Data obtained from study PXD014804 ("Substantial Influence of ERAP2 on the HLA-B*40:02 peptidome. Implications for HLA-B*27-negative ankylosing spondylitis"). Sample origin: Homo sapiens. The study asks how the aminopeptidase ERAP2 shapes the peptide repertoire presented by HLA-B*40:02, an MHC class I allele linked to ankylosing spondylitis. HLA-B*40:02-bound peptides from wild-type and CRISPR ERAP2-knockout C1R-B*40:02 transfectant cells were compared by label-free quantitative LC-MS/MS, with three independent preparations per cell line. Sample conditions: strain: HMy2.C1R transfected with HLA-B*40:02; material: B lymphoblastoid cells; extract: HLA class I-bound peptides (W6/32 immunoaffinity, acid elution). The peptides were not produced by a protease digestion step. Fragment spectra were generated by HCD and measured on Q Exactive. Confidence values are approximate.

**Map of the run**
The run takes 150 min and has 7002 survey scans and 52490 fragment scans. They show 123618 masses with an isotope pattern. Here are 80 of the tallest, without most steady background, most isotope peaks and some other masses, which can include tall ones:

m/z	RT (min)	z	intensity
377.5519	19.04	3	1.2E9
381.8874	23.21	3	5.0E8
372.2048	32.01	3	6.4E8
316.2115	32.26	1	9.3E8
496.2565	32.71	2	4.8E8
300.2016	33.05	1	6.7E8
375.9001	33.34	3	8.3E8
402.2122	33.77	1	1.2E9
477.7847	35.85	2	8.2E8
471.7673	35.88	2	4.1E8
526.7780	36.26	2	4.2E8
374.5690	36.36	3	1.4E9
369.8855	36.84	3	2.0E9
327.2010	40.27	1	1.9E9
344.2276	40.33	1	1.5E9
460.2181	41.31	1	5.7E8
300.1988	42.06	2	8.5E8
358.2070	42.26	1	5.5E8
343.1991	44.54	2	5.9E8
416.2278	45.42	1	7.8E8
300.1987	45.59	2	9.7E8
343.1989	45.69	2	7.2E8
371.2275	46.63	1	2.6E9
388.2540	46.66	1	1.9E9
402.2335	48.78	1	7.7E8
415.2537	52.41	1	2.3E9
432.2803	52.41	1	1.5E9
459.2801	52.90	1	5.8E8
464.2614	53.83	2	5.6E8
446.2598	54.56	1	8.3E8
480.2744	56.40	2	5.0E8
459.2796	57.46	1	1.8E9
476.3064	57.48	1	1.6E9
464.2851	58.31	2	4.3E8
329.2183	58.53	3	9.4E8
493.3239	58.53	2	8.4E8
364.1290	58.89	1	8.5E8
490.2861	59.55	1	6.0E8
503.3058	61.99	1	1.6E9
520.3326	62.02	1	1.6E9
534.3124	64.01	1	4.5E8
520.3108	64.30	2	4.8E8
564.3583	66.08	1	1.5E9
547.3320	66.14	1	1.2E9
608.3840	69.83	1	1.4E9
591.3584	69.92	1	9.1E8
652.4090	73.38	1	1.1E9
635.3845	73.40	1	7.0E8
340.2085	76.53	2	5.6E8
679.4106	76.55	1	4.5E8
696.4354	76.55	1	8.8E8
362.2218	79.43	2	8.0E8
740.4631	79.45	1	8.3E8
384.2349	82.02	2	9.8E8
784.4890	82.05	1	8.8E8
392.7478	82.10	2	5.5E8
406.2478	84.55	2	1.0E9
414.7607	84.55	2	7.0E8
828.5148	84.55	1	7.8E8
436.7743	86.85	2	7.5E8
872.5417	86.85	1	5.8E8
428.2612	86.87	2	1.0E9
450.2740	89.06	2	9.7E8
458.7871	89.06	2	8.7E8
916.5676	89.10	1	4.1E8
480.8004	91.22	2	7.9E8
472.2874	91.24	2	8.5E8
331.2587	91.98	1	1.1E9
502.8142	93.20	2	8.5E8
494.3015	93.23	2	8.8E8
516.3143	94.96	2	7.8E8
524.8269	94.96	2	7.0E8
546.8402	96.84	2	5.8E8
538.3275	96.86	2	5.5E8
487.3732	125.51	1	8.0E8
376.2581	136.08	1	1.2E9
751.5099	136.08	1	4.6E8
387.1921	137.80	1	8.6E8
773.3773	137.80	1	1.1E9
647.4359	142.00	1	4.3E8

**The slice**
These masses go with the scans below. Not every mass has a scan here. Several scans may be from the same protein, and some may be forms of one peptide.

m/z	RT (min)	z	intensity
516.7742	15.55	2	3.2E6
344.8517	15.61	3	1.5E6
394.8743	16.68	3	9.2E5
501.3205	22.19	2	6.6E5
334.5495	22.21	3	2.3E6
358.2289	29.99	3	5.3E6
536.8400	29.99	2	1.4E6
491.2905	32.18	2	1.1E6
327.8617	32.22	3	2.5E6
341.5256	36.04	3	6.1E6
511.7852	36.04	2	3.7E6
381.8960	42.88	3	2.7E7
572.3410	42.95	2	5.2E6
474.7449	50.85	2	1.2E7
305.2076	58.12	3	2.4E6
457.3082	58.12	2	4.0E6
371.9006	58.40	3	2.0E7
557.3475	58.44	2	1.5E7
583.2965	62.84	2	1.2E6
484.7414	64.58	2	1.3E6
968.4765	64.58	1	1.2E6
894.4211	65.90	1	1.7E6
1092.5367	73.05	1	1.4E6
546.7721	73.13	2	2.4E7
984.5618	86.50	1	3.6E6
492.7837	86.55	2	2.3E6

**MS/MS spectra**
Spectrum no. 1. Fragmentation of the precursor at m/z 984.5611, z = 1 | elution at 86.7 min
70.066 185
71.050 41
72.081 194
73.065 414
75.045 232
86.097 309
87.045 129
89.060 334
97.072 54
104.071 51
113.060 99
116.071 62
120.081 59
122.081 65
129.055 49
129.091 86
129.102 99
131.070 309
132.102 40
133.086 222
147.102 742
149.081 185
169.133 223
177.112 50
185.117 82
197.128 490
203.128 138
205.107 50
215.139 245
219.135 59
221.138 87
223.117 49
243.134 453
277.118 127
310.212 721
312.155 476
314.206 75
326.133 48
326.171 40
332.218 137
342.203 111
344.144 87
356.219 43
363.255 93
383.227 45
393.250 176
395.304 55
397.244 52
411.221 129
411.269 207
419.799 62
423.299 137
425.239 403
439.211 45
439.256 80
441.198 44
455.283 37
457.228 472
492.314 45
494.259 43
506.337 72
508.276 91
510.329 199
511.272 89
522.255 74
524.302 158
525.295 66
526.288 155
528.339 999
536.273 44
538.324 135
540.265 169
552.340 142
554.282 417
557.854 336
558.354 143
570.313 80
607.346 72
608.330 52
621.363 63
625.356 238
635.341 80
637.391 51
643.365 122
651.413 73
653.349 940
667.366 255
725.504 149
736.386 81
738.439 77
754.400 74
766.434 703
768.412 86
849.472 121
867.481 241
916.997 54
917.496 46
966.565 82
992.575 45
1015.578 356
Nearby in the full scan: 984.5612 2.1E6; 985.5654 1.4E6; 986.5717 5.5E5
Explained peaks: 219.135 -> y2, 332.218 -> y3, 528.339 -> y5, 643.365 -> y6, 243.134 -> b2, 342.203 -> b3, 457.228 -> b4, 554.282 -> b5, 653.349 -> b6, 766.434 -> b7, 867.481 -> b8, 510.329 -> y5-H2O, 625.356 -> y6-H2O, 536.273 -> b5-H2O, 635.341 -> b6-H2O, 849.472 -> b8-H2O, 215.139 -> a2, 314.206 -> a3, 526.288 -> a5, 738.439 -> a7, 310.212 -> internal-PVL, 312.155 -> internal-VDP, 326.133 -> internal-EVD-H2O, 344.144 -> internal-EVD, 411.221 -> internal-VDPV, 425.239 -> internal-DPVL, 441.198 -> internal-EVDP, 70.066 -> imm(P), 72.081 -> imm(V), 86.097 -> imm(L/I)
Peptide candidates:
* IEVDPVLTV 99%

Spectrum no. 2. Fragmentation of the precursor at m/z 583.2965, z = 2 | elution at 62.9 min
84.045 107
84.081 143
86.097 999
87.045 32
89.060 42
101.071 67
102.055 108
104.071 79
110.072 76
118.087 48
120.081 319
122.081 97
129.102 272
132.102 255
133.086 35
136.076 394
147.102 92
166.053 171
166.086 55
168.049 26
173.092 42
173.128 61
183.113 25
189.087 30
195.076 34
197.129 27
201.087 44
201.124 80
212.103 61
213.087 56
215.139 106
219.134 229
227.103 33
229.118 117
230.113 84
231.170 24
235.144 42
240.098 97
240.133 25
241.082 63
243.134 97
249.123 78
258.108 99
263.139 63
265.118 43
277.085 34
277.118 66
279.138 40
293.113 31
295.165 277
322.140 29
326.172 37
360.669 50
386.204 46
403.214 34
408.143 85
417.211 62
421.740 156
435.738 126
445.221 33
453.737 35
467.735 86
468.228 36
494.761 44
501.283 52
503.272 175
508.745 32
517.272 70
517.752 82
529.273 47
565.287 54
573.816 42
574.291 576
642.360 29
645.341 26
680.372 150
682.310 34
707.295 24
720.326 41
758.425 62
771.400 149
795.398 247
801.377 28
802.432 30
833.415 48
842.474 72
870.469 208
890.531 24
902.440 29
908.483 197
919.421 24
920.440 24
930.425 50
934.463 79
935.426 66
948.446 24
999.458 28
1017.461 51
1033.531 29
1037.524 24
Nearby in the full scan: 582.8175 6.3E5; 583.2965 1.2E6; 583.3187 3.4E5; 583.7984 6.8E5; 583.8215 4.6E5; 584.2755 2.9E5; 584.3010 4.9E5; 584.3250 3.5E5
Explained peaks: 132.102 -> y1, 219.134 -> y2, 680.372 -> y6, 795.398 -> y7, 908.483 -> y8, 1037.524 -> y9, 258.108 -> b2, 517.752 -> b9++, 201.124 -> y2-H2O, 240.098 -> b2-H2O, 241.082 -> b2-NH3, 682.310 -> b6-NH3, 930.425 -> b8-NH3, 1017.461 -> b9-NH3, 508.745 -> b9-H2O++, 101.071 -> a1, 230.113 -> a2, 574.291 -> p-H2O++, 189.087 -> internal-TS, 215.139 -> internal-EI-CO, 229.118 -> internal-ID, 243.134 -> internal-EI, 249.123 -> internal-FT, 84.045 -> imm(E-H2O), 86.097 -> imm(L/I), 102.055 -> imm(E), 120.081 -> imm(F)
Peptide candidates:
* QEIDGRFTSI 95%

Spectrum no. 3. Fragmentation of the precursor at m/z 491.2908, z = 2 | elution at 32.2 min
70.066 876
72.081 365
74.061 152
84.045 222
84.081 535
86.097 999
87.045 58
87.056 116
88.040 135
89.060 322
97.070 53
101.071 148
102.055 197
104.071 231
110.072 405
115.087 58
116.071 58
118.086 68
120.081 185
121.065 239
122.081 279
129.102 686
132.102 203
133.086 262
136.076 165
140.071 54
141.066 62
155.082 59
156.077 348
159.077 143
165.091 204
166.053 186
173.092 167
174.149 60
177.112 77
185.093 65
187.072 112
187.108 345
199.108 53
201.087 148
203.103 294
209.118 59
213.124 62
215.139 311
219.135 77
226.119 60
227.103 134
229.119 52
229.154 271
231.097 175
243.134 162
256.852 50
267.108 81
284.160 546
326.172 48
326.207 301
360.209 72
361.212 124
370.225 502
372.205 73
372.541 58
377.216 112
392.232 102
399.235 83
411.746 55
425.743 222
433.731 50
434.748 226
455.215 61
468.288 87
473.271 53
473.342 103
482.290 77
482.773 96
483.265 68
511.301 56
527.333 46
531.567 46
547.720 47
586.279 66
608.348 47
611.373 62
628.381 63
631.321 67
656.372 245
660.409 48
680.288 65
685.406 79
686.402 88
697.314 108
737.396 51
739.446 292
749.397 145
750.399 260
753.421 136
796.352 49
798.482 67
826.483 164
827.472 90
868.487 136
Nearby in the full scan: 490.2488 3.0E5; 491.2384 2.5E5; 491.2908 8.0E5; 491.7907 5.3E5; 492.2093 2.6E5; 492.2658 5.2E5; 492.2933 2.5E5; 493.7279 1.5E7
Explained peaks: 132.102 -> y1, 229.154 -> y2, 326.207 -> y3, 739.446 -> y6, 370.225 -> y6++, 868.487 -> y7, 434.748 -> y7++, 243.134 -> b2, 527.333 -> b4, 656.372 -> b5, 753.421 -> b6, 377.216 -> b6++, 425.743 -> b7++, 215.139 -> a2, 628.381 -> a5, 482.773 -> p-NH3++, 511.301 -> internal-KREP, 70.066 -> imm(P), 84.045 -> imm(E-H2O), 84.081 -> imm(K-NH3), 86.097 -> imm(L/I), 102.055 -> imm(E)
Peptide candidates:
* LEKREPPL 98%

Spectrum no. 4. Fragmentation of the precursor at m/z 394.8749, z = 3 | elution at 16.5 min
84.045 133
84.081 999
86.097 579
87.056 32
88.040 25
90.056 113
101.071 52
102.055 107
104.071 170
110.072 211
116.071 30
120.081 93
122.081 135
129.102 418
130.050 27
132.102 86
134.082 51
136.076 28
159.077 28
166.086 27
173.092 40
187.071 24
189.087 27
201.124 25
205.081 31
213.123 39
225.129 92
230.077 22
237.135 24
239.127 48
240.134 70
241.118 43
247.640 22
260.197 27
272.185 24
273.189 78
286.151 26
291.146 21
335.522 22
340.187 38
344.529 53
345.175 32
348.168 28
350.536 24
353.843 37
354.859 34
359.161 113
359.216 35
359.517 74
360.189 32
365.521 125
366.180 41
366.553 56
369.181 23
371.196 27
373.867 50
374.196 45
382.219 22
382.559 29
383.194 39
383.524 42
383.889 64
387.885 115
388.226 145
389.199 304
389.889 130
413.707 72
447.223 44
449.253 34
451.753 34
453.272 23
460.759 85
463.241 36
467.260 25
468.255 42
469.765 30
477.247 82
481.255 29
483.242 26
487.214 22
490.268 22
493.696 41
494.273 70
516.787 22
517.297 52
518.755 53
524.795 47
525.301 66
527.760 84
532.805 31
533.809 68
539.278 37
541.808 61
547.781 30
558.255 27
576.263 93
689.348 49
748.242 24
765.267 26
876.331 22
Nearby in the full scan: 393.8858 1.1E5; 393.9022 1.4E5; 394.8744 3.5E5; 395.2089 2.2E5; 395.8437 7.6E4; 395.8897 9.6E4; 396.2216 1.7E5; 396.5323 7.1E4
Explained peaks: 90.056 -> y1, 205.081 -> y2, 447.223 -> y4, 576.263 -> y5, 689.348 -> y6, 345.175 -> y6++, 413.707 -> y7++, 463.241 -> y8++, 527.760 -> y9++, 494.273 -> b4, 247.640 -> b4++, 187.071 -> y2-H2O, 558.255 -> y5-H2O, 518.755 -> y9-H2O++, 240.134 -> b2-H2O, 241.118 -> b2-NH3, 340.187 -> b3-NH3, 477.247 -> b4-NH3, 239.127 -> b4-NH3++, 360.189 -> b6-NH3++, 481.255 -> b8-NH3++, 389.199 -> p-NH3+++, 348.168 -> internal-EVH-H2O, 366.180 -> internal-EVH, 487.214 -> internal-EKND, 84.045 -> imm(E-H2O), 84.081 -> imm(K-NH3), 86.097 -> imm(L/I), 87.056 -> imm(N), 88.040 -> imm(D), 102.055 -> imm(E), 110.072 -> imm(H)
Peptide candidates:
* KEVHIEKNDA 99%

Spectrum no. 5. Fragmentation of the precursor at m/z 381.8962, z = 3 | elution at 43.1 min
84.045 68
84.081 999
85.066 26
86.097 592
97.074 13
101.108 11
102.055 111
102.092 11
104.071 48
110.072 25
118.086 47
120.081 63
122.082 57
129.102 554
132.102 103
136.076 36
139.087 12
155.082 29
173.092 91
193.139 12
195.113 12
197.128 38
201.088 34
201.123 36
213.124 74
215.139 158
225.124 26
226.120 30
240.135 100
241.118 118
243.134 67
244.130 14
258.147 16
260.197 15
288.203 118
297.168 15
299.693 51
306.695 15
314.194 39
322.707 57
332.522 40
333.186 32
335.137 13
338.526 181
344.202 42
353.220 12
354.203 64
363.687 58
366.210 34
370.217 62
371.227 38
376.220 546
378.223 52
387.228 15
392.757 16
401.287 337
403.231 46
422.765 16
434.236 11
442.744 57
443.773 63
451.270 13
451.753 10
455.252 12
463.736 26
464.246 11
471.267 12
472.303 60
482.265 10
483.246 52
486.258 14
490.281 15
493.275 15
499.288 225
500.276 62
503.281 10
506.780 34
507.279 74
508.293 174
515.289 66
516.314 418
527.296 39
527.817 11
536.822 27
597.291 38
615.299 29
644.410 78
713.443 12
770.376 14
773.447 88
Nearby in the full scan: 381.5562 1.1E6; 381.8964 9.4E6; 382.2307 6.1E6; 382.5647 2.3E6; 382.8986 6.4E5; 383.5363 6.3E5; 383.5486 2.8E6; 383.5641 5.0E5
Explained peaks: 132.102 -> y1, 288.203 -> y2, 401.287 -> y3, 516.314 -> y4, 644.410 -> y5, 322.707 -> y5++, 773.447 -> y6, 387.228 -> y6++, 443.773 -> y7++, 508.293 -> y8++, 258.147 -> b2, 371.227 -> b3, 500.276 -> b4, 499.288 -> y4-NH3, 314.194 -> y5-NH3++, 378.223 -> y6-H2O++, 240.135 -> b2-H2O, 241.118 -> b2-NH3, 353.220 -> b3-H2O, 354.203 -> b3-NH3, 482.265 -> b4-H2O, 483.246 -> b4-NH3, 363.687 -> b6-NH3++, 101.108 -> a1, 376.220 -> p-NH3+++, 215.139 -> internal-EI-CO, 225.124 -> internal-EI-H2O, 243.134 -> internal-EI, 244.130 -> internal-KD, 486.258 -> internal-IEKD, 84.045 -> imm(E-H2O), 84.081 -> imm(K-NH3), 86.097 -> imm(L/I), 102.055 -> imm(E)
Peptide candidates:
* KEIEKDLRL 99%

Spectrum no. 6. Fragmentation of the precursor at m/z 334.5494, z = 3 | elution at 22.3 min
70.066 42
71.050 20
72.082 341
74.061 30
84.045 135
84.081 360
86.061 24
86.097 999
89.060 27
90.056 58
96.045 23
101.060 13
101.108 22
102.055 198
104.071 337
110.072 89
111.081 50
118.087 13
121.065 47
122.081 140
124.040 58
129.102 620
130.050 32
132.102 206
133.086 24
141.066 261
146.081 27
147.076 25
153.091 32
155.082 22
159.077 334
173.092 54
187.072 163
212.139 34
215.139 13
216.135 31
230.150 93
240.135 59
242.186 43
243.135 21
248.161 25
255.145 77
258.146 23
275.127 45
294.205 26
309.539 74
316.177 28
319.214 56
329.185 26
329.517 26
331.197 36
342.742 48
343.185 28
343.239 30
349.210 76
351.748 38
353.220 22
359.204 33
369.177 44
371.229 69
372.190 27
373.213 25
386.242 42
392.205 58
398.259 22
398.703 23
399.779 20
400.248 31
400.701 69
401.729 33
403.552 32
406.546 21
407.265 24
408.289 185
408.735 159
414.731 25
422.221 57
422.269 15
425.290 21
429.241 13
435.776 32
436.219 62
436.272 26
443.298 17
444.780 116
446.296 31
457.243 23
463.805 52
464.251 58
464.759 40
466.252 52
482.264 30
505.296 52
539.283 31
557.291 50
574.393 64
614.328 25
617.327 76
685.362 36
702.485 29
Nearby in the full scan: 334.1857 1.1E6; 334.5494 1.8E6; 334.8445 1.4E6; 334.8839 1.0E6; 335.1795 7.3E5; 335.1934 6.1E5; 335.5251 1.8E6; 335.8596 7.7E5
Explained peaks: 132.102 -> y1, 446.296 -> y4, 574.393 -> y5, 702.485 -> y6, 351.748 -> y6++, 408.289 -> y7++, 187.072 -> b2, 386.242 -> b7++, 435.776 -> b8++, 215.139 -> y4-NH3++, 342.742 -> y6-H2O++, 399.779 -> y7-NH3++, 463.805 -> y8-H2O++, 159.077 -> a2, 353.220 -> internal-ELK-H2O, 371.229 -> internal-ELK, 443.298 -> internal-KSKV, 72.082 -> imm(V), 84.045 -> imm(E-H2O), 84.081 -> imm(K-NH3), 86.097 -> imm(L/I), 101.108 -> imm(K), 102.055 -> imm(E)
Peptide candidates:
* GELKKSKVL 99%

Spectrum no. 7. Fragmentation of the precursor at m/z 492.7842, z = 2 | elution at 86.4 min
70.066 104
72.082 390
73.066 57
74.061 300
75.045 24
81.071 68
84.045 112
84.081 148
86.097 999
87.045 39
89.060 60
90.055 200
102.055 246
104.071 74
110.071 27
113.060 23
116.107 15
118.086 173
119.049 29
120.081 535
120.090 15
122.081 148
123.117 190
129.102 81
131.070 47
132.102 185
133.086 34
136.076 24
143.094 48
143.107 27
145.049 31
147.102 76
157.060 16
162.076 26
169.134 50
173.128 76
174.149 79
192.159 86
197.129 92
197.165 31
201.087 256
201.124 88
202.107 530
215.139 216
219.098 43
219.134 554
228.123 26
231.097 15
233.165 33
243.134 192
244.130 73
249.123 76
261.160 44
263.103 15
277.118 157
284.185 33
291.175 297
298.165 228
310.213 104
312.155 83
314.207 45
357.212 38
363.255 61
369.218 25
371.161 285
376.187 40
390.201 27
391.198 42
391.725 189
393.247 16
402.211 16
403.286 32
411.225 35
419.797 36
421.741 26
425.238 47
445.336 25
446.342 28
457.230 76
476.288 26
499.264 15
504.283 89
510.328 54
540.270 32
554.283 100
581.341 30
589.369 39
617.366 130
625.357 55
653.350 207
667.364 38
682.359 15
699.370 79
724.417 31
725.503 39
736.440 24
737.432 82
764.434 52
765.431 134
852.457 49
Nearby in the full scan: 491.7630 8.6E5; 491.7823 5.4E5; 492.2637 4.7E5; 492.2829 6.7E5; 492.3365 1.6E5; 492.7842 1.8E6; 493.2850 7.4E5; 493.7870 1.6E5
The same neutral mass as scan 1, at another charge and at about the same time. The peaks in common include scan 1's b2, b4, b5, b6 and y2.
Explained peaks: 118.086 -> y1, 219.134 -> y2, 243.134 -> b2, 457.230 -> b4, 554.283 -> b5, 653.350 -> b6, 201.124 -> y2-H2O, 510.328 -> y5-H2O, 625.357 -> y6-H2O, 215.139 -> a2, 314.207 -> a3, 310.213 -> internal-PVL, 312.155 -> internal-VDP, 411.225 -> internal-VDPV, 425.238 -> internal-DPVL, 70.066 -> imm(P), 72.082 -> imm(V), 74.061 -> imm(T), 84.045 -> imm(E-H2O), 86.097 -> imm(L/I), 102.055 -> imm(E)
Peptide candidates:
* IEVDPVLTV 99%

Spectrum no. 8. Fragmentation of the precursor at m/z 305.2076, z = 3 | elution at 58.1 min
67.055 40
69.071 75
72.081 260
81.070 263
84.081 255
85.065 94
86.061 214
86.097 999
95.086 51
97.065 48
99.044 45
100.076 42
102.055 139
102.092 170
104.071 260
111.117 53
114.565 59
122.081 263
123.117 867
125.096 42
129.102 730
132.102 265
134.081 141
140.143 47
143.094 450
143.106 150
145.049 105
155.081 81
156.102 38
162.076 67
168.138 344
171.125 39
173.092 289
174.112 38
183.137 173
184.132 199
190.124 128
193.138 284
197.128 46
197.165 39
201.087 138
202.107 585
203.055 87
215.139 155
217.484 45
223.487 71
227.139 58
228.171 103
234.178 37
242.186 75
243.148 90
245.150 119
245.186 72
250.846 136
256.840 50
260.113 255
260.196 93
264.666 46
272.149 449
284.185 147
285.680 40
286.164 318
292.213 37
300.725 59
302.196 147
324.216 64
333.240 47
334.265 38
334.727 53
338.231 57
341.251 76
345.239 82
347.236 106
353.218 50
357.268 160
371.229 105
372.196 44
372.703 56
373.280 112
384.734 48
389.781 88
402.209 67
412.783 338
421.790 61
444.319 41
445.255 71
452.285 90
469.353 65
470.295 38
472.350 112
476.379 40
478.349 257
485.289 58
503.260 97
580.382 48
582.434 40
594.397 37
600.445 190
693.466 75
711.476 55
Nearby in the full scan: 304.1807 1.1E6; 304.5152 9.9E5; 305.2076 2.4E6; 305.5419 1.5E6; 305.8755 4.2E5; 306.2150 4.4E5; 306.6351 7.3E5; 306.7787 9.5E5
Explained peaks: 132.102 -> y1, 245.186 -> y2, 373.280 -> y3, 472.350 -> y4, 600.445 -> y5, 300.725 -> y5++, 357.268 -> y6++, 421.790 -> y7++, 201.087 -> b2, 292.213 -> y5-NH3++, 412.783 -> y7-H2O++, 173.092 -> a2, 353.218 -> internal-EIK-H2O, 371.229 -> internal-EIK, 469.353 -> internal-IKVK, 470.295 -> internal-EIKV, 72.081 -> imm(V), 84.081 -> imm(K-NH3), 86.097 -> imm(L/I), 102.055 -> imm(E)
Peptide candidates:
* AEIKVKLI 99%

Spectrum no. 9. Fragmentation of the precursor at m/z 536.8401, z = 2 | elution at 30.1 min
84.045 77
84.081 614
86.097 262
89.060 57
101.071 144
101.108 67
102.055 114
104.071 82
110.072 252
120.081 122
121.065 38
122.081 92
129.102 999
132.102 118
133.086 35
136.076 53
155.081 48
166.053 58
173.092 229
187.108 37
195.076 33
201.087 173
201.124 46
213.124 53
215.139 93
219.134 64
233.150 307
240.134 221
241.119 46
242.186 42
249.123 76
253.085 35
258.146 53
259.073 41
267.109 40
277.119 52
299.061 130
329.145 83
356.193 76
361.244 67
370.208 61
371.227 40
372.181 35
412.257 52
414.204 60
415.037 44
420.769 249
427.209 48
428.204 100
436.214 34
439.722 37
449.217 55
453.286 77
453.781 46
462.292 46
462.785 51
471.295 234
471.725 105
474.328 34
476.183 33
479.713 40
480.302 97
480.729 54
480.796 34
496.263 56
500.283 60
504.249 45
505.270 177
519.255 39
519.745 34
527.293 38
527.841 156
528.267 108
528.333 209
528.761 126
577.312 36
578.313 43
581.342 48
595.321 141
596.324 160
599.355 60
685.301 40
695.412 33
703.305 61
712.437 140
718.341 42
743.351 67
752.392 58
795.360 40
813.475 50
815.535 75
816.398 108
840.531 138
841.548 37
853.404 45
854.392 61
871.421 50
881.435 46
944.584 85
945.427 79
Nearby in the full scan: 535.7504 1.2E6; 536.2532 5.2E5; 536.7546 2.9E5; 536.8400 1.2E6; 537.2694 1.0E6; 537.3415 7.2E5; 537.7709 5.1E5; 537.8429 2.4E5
Explained peaks: 132.102 -> y1, 233.150 -> y2, 361.244 -> y3, 474.328 -> y4, 815.535 -> y7, 944.584 -> y8, 258.146 -> b2, 500.283 -> b4, 599.355 -> b5, 712.437 -> b6, 840.531 -> b7, 420.769 -> b7++, 471.295 -> b8++, 215.139 -> y2-H2O, 240.134 -> b2-H2O, 241.119 -> b2-NH3, 581.342 -> b5-H2O, 695.412 -> b6-NH3, 412.257 -> b7-NH3++, 462.292 -> b8-H2O++, 462.785 -> b8-NH3++, 101.108 -> a1, 527.841 -> p-H2O++, 528.333 -> p-NH3++, 84.045 -> imm(E-H2O), 84.081 -> imm(K-NH3), 86.097 -> imm(L/I), 102.055 -> imm(E)
Peptide candidates:
* KENKVLKTL 99%
Probably mixed in: AEQM[+15.9949]PQHTL/2 at m/z 535.75, with 201.087 -> b2, 329.145 -> b3, 370.208 -> y3, 476.183 -> b4, 595.321 -> y5

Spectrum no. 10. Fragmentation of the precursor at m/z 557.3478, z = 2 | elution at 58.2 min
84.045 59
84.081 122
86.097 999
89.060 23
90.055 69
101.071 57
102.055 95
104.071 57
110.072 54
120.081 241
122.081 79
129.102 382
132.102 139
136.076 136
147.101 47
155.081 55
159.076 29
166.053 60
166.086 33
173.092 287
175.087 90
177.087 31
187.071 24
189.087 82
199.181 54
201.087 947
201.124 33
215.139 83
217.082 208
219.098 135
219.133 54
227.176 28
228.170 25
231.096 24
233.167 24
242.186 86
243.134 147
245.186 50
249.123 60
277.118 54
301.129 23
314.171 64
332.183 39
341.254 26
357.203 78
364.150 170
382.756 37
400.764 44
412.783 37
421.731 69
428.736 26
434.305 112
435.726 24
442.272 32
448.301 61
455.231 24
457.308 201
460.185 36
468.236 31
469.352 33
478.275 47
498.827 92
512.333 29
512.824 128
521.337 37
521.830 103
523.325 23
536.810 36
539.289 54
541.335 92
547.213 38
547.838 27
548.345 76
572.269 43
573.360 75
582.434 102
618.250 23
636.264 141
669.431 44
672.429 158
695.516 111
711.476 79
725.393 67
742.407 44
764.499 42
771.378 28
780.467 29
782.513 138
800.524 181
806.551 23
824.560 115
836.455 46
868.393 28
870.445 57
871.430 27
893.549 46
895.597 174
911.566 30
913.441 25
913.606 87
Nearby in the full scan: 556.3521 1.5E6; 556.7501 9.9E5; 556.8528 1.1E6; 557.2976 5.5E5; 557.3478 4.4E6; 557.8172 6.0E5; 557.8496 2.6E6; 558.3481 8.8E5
Against scan 8, the neutral mass is about 200.08 Da heavier. Shared peaks include that scan's b2. Shifted by that mass, divided by the ion's charge: scan 8's y1 to 332.183 (y3 here), y3 to 573.360 (y5 here), y4 to 672.429 (y6 here), y5 to 800.524 (y7 here), y5++ to 400.764 (y7++ here).
Explained peaks: 90.055 -> y1, 219.098 -> y2, 332.183 -> y3, 573.360 -> y5, 672.429 -> y6, 800.524 -> y7, 400.764 -> y7++, 913.606 -> y8, 457.308 -> y8++, 521.830 -> y9++, 201.087 -> b2, 314.171 -> b3, 541.335 -> b5, 669.431 -> b6, 782.513 -> b7, 895.597 -> b8, 448.301 -> b8++, 512.824 -> b9++, 523.325 -> b5-H2O, 764.499 -> b7-H2O, 382.756 -> b7-H2O++, 173.092 -> a2, 548.345 -> p-H2O++, 199.181 -> internal-LI-CO, 215.139 -> internal-EI-CO, 227.176 -> internal-LI, 228.170 -> internal-KV, 242.186 -> internal-IK, 243.134 -> internal-EI, 341.254 -> internal-IKV, 469.352 -> internal-IKVK, 84.045 -> imm(E-H2O), 84.081 -> imm(K-NH3), 86.097 -> imm(L/I), 102.055 -> imm(E)
Peptide candidates:
* AEIKVKLIEA 99%

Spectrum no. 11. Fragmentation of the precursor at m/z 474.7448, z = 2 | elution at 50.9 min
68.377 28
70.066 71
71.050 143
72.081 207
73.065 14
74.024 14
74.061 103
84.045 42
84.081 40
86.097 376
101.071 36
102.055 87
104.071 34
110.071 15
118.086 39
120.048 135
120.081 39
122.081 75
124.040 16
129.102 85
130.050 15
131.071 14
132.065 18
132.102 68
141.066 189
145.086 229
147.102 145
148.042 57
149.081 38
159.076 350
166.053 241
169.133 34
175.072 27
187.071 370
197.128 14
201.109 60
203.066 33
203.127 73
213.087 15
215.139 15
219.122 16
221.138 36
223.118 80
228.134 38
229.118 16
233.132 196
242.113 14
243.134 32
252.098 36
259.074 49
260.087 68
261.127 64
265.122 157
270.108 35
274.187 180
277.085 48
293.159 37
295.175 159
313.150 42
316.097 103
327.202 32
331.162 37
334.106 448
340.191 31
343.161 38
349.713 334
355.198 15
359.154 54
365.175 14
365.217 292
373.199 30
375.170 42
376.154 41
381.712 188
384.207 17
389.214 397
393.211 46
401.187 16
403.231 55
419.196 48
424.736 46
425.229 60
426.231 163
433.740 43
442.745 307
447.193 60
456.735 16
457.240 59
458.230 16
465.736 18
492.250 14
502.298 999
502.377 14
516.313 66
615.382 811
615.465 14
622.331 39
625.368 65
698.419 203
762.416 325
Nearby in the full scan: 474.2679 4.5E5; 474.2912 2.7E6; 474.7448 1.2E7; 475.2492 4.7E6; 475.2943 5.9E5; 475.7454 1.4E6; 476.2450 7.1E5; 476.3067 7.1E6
Explained peaks: 118.086 -> y1, 274.187 -> y2, 389.214 -> y3, 502.298 -> y4, 615.382 -> y5, 762.416 -> y6, 381.712 -> y6++, 187.071 -> b2, 334.106 -> b3, 447.193 -> b4, 698.419 -> y6-CH4SO, 349.713 -> y6-CH4SO++, 373.199 -> y6-NH3++, 270.108 -> b3-CH4SO, 316.097 -> b3-H2O, 159.076 -> a2, 419.196 -> a4, 442.745 -> p-CH4SO++, 465.736 -> p-H2O++, 229.118 -> internal-ID, 233.132 -> internal-M[+15.9949]I-CO, 259.074 -> internal-EM[+15.9949]-H2O, 261.127 -> internal-M[+15.9949]I, 277.085 -> internal-EM[+15.9949], 72.081 -> imm(V), 84.045 -> imm(E-H2O), 86.097 -> imm(L/I), 102.055 -> imm(E)
Peptide candidates:
* GEM[+15.9949]IIDRV 99%

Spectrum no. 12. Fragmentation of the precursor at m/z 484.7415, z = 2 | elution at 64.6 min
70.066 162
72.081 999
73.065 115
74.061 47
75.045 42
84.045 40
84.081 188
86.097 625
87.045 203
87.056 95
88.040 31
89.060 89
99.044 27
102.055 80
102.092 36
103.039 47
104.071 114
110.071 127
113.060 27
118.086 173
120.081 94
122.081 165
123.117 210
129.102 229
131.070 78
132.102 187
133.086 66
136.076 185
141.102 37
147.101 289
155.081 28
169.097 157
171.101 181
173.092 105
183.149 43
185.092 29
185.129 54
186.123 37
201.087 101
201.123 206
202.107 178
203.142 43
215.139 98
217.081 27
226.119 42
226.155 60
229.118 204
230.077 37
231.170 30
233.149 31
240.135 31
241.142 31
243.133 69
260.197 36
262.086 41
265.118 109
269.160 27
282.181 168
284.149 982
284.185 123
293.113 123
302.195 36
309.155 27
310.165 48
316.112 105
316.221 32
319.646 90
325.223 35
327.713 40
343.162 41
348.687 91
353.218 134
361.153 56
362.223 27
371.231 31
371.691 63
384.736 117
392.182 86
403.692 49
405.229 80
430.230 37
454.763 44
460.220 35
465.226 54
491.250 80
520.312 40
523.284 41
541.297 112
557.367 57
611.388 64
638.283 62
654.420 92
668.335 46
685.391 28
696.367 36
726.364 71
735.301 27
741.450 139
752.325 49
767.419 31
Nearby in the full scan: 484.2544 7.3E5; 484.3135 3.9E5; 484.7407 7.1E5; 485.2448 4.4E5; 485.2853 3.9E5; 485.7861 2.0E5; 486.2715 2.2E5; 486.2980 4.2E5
Explained peaks: 118.086 -> y1, 293.113 -> b2, 392.182 -> b3, 491.250 -> b4, 638.283 -> b5, 752.325 -> b6, 460.220 -> y4-H2O, 735.301 -> b6-NH3, 265.118 -> a2, 72.081 -> imm(V), 84.045 -> imm(E-H2O), 87.056 -> imm(N), 102.055 -> imm(E), 136.076 -> imm(Y)
Peptide candidates:
* YEVVM[+15.9949]NVV 99%

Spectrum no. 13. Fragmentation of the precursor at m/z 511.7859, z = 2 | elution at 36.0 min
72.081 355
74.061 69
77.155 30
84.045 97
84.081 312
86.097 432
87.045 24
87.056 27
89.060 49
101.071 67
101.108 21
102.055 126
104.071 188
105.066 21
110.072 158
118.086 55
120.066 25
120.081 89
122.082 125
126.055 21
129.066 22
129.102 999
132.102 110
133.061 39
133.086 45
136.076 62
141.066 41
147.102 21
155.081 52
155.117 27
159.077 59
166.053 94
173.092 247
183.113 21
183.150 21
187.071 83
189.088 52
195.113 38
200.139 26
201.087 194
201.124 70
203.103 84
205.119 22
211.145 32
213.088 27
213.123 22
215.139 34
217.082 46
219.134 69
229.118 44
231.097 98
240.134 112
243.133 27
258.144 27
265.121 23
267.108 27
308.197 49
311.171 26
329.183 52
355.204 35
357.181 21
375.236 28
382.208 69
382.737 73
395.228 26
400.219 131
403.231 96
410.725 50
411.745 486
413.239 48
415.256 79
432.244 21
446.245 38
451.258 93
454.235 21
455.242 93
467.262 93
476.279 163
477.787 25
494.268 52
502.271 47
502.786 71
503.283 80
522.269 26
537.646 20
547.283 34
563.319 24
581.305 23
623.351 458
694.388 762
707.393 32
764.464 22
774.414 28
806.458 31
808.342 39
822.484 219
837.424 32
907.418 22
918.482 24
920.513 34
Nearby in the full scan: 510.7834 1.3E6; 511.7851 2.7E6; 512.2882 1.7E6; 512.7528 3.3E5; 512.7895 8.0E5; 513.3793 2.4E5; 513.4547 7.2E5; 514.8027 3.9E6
Explained peaks: 132.102 -> y1, 219.134 -> y2, 375.236 -> y3, 476.279 -> y4, 623.351 -> y5, 694.388 -> y6, 822.484 -> y7, 411.745 -> y7++, 201.087 -> b2, 329.183 -> b3, 400.219 -> b4, 547.283 -> b5, 201.124 -> y2-H2O, 403.231 -> y7-NH3++, 467.262 -> y8-H2O++, 311.171 -> b3-H2O, 382.208 -> b4-H2O, 173.092 -> a2, 200.139 -> internal-KA, 240.134 -> internal-EK-H2O, 258.144 -> internal-EK, 74.061 -> imm(T), 84.045 -> imm(E-H2O), 84.081 -> imm(K-NH3), 86.097 -> imm(L/I), 101.108 -> imm(K), 102.055 -> imm(E), 120.081 -> imm(F)
Peptide candidates:
* AEKAFTRSI 99%

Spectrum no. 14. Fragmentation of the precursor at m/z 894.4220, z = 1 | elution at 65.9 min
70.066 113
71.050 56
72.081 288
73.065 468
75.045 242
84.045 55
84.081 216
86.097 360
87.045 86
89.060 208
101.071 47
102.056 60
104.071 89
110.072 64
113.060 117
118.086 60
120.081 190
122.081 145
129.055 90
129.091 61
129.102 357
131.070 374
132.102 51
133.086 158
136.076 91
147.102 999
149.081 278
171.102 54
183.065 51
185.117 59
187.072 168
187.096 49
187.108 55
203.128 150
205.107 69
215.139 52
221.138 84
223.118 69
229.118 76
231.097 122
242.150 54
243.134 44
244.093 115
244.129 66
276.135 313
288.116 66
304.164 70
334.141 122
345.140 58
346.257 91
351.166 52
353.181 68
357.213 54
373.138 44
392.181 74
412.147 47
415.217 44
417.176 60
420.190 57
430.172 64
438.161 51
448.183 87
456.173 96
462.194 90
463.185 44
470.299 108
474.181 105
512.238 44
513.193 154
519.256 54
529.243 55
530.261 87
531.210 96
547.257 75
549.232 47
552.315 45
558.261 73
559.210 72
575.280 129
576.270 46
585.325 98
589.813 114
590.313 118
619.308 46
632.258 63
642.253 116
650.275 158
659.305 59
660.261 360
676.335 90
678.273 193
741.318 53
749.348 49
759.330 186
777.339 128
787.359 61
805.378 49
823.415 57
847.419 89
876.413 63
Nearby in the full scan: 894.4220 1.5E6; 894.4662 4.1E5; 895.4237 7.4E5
Explained peaks: 118.086 -> y1, 231.097 -> b2, 288.116 -> b3, 345.140 -> b4, 474.181 -> b5, 531.210 -> b6, 678.273 -> b7, 777.339 -> b8, 456.173 -> b5-H2O, 513.193 -> b6-H2O, 660.261 -> b7-H2O, 759.330 -> b8-H2O, 650.275 -> a7, 749.348 -> a8, 876.413 -> p-H2O, 72.081 -> imm(V), 84.045 -> imm(E-H2O), 102.056 -> imm(E), 120.081 -> imm(F)
Peptide candidates:
* TEGGEGFVV 99%

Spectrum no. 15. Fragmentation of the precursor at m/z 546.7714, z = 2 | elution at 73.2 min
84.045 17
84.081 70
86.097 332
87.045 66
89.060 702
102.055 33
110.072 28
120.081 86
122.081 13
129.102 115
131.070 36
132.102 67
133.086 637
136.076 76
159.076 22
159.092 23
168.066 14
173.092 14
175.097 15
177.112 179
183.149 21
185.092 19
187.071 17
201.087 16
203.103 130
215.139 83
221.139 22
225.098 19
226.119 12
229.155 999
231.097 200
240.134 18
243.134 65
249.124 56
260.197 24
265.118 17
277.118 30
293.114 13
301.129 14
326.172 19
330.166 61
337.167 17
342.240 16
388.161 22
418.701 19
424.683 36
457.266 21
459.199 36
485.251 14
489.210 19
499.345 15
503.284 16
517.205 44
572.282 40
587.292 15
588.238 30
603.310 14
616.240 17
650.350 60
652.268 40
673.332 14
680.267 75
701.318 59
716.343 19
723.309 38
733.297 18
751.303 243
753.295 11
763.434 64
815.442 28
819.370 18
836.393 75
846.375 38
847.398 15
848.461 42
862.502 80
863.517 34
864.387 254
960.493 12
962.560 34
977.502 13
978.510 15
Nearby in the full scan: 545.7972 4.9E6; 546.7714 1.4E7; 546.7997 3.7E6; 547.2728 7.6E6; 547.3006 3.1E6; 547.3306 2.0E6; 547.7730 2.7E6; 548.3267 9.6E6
Explained peaks: 132.102 -> y1, 229.155 -> y2, 342.240 -> y3, 293.114 -> b2, 517.205 -> b4, 680.267 -> b5, 751.303 -> b6, 864.387 -> b7, 733.297 -> b6-H2O, 846.375 -> b7-H2O, 265.118 -> a2, 489.210 -> a4, 652.268 -> a5, 723.309 -> a6, 836.393 -> a7, 388.161 -> internal-SHY, 459.199 -> internal-SHYA, 485.251 -> internal-HYAL, 84.045 -> imm(E-H2O), 86.097 -> imm(L/I), 102.055 -> imm(E), 110.072 -> imm(H), 136.076 -> imm(Y)
Peptide candidates:
* YESHYALPL 99%

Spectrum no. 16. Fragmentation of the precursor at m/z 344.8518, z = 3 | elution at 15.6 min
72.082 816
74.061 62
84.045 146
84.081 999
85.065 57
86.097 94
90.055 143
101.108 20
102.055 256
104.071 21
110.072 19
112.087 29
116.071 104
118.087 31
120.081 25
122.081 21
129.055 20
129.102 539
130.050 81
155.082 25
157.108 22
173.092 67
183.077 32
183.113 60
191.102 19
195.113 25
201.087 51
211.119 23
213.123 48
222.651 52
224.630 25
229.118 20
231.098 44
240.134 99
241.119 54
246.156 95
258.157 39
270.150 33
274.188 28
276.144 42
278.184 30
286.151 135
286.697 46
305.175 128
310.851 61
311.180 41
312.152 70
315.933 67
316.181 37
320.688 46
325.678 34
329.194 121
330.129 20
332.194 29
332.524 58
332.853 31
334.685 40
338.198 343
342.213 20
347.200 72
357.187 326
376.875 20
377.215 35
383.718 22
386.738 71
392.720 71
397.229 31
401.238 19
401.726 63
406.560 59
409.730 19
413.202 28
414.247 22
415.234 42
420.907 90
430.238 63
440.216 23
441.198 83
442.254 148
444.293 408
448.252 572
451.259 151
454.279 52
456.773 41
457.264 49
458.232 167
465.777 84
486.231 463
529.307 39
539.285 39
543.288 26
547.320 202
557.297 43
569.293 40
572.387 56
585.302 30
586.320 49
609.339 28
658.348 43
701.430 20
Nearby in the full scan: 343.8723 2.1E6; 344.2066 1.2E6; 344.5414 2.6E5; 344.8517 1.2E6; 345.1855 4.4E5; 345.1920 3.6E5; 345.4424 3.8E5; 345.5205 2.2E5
Explained peaks: 90.055 -> y1, 191.102 -> y2, 347.200 -> y3, 448.252 -> y4, 224.630 -> y4++, 547.320 -> y5, 286.151 -> b2, 357.187 -> b3, 486.231 -> b4, 585.302 -> b5, 173.092 -> y2-H2O, 430.238 -> y4-H2O, 529.307 -> y5-H2O, 658.348 -> y6-H2O, 258.157 -> a2, 329.194 -> a3, 330.129 -> internal-EAE, 72.082 -> imm(V), 74.061 -> imm(T), 84.045 -> imm(E-H2O), 102.055 -> imm(E), 112.087 -> imm(R-NH3)
Peptide candidates:
* REAEVTRTA 99%
Probably mixed in: KEAEKVARV/3 at m/z 343.87, with 118.087 -> y1, 274.188 -> y2, 444.293 -> y4, 572.387 -> y5, 586.320 -> b5, 701.430 -> y6

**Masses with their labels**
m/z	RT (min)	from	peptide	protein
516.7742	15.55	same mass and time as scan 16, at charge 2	REAEVTRTA	NUP107
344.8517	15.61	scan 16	REAEVTRTA	NUP107
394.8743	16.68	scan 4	KEVHIEKNDA	NCAPG
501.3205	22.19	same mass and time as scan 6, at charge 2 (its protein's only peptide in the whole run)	GELKKSKVL	ALMS1 (rests on one peptide)
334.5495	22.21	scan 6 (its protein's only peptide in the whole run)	GELKKSKVL	ALMS1 (rests on one peptide)
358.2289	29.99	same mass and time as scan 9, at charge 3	KENKVLKTL	TMOD1
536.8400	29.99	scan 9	KENKVLKTL	TMOD1
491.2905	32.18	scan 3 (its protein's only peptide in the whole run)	LEKREPPL	XPA (rests on one peptide)
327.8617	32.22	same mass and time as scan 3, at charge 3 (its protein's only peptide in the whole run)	LEKREPPL	XPA (rests on one peptide)
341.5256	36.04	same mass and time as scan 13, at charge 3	AEKAFTRSI	NCF2
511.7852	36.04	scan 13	AEKAFTRSI	NCF2
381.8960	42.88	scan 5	KEIEKDLRL	WASHC4
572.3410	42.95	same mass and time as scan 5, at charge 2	KEIEKDLRL	WASHC4
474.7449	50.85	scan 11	GEM[+15.9949]IIDRV	RNGTT
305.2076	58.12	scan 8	AEIKVKLI	NCAPG
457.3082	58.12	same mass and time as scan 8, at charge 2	AEIKVKLI	NCAPG
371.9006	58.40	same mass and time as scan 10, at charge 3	AEIKVKLIEA	NCAPG
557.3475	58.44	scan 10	AEIKVKLIEA	NCAPG
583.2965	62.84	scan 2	QEIDGRFTSI	ARHGAP35
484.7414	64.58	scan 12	YEVVM[+15.9949]NVV	WASHC4
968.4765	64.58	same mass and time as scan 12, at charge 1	YEVVM[+15.9949]NVV	WASHC4
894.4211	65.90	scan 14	TEGGEGFVV	HNRNPH1
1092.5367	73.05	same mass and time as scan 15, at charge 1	YESHYALPL	RPS8
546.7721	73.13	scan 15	YESHYALPL	RPS8
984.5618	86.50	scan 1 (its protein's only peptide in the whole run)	IEVDPVLTV	NT5C3A (rests on one peptide)
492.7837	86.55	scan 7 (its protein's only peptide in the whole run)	IEVDPVLTV	NT5C3A (rests on one peptide)

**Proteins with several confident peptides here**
- Scans 4, 8 and 10: 3 peptides of Condensin complex subunit 3 (NCAPG, Q9BPX3). These scans cover residues 493-502 and 545-554 of its 1015 residues.
- Scans 5 and 12: 2 peptides of WASH complex subunit 4 (WASHC4, Q2M389). These scans cover residues 155-162 and 678-686 of its 1173 residues.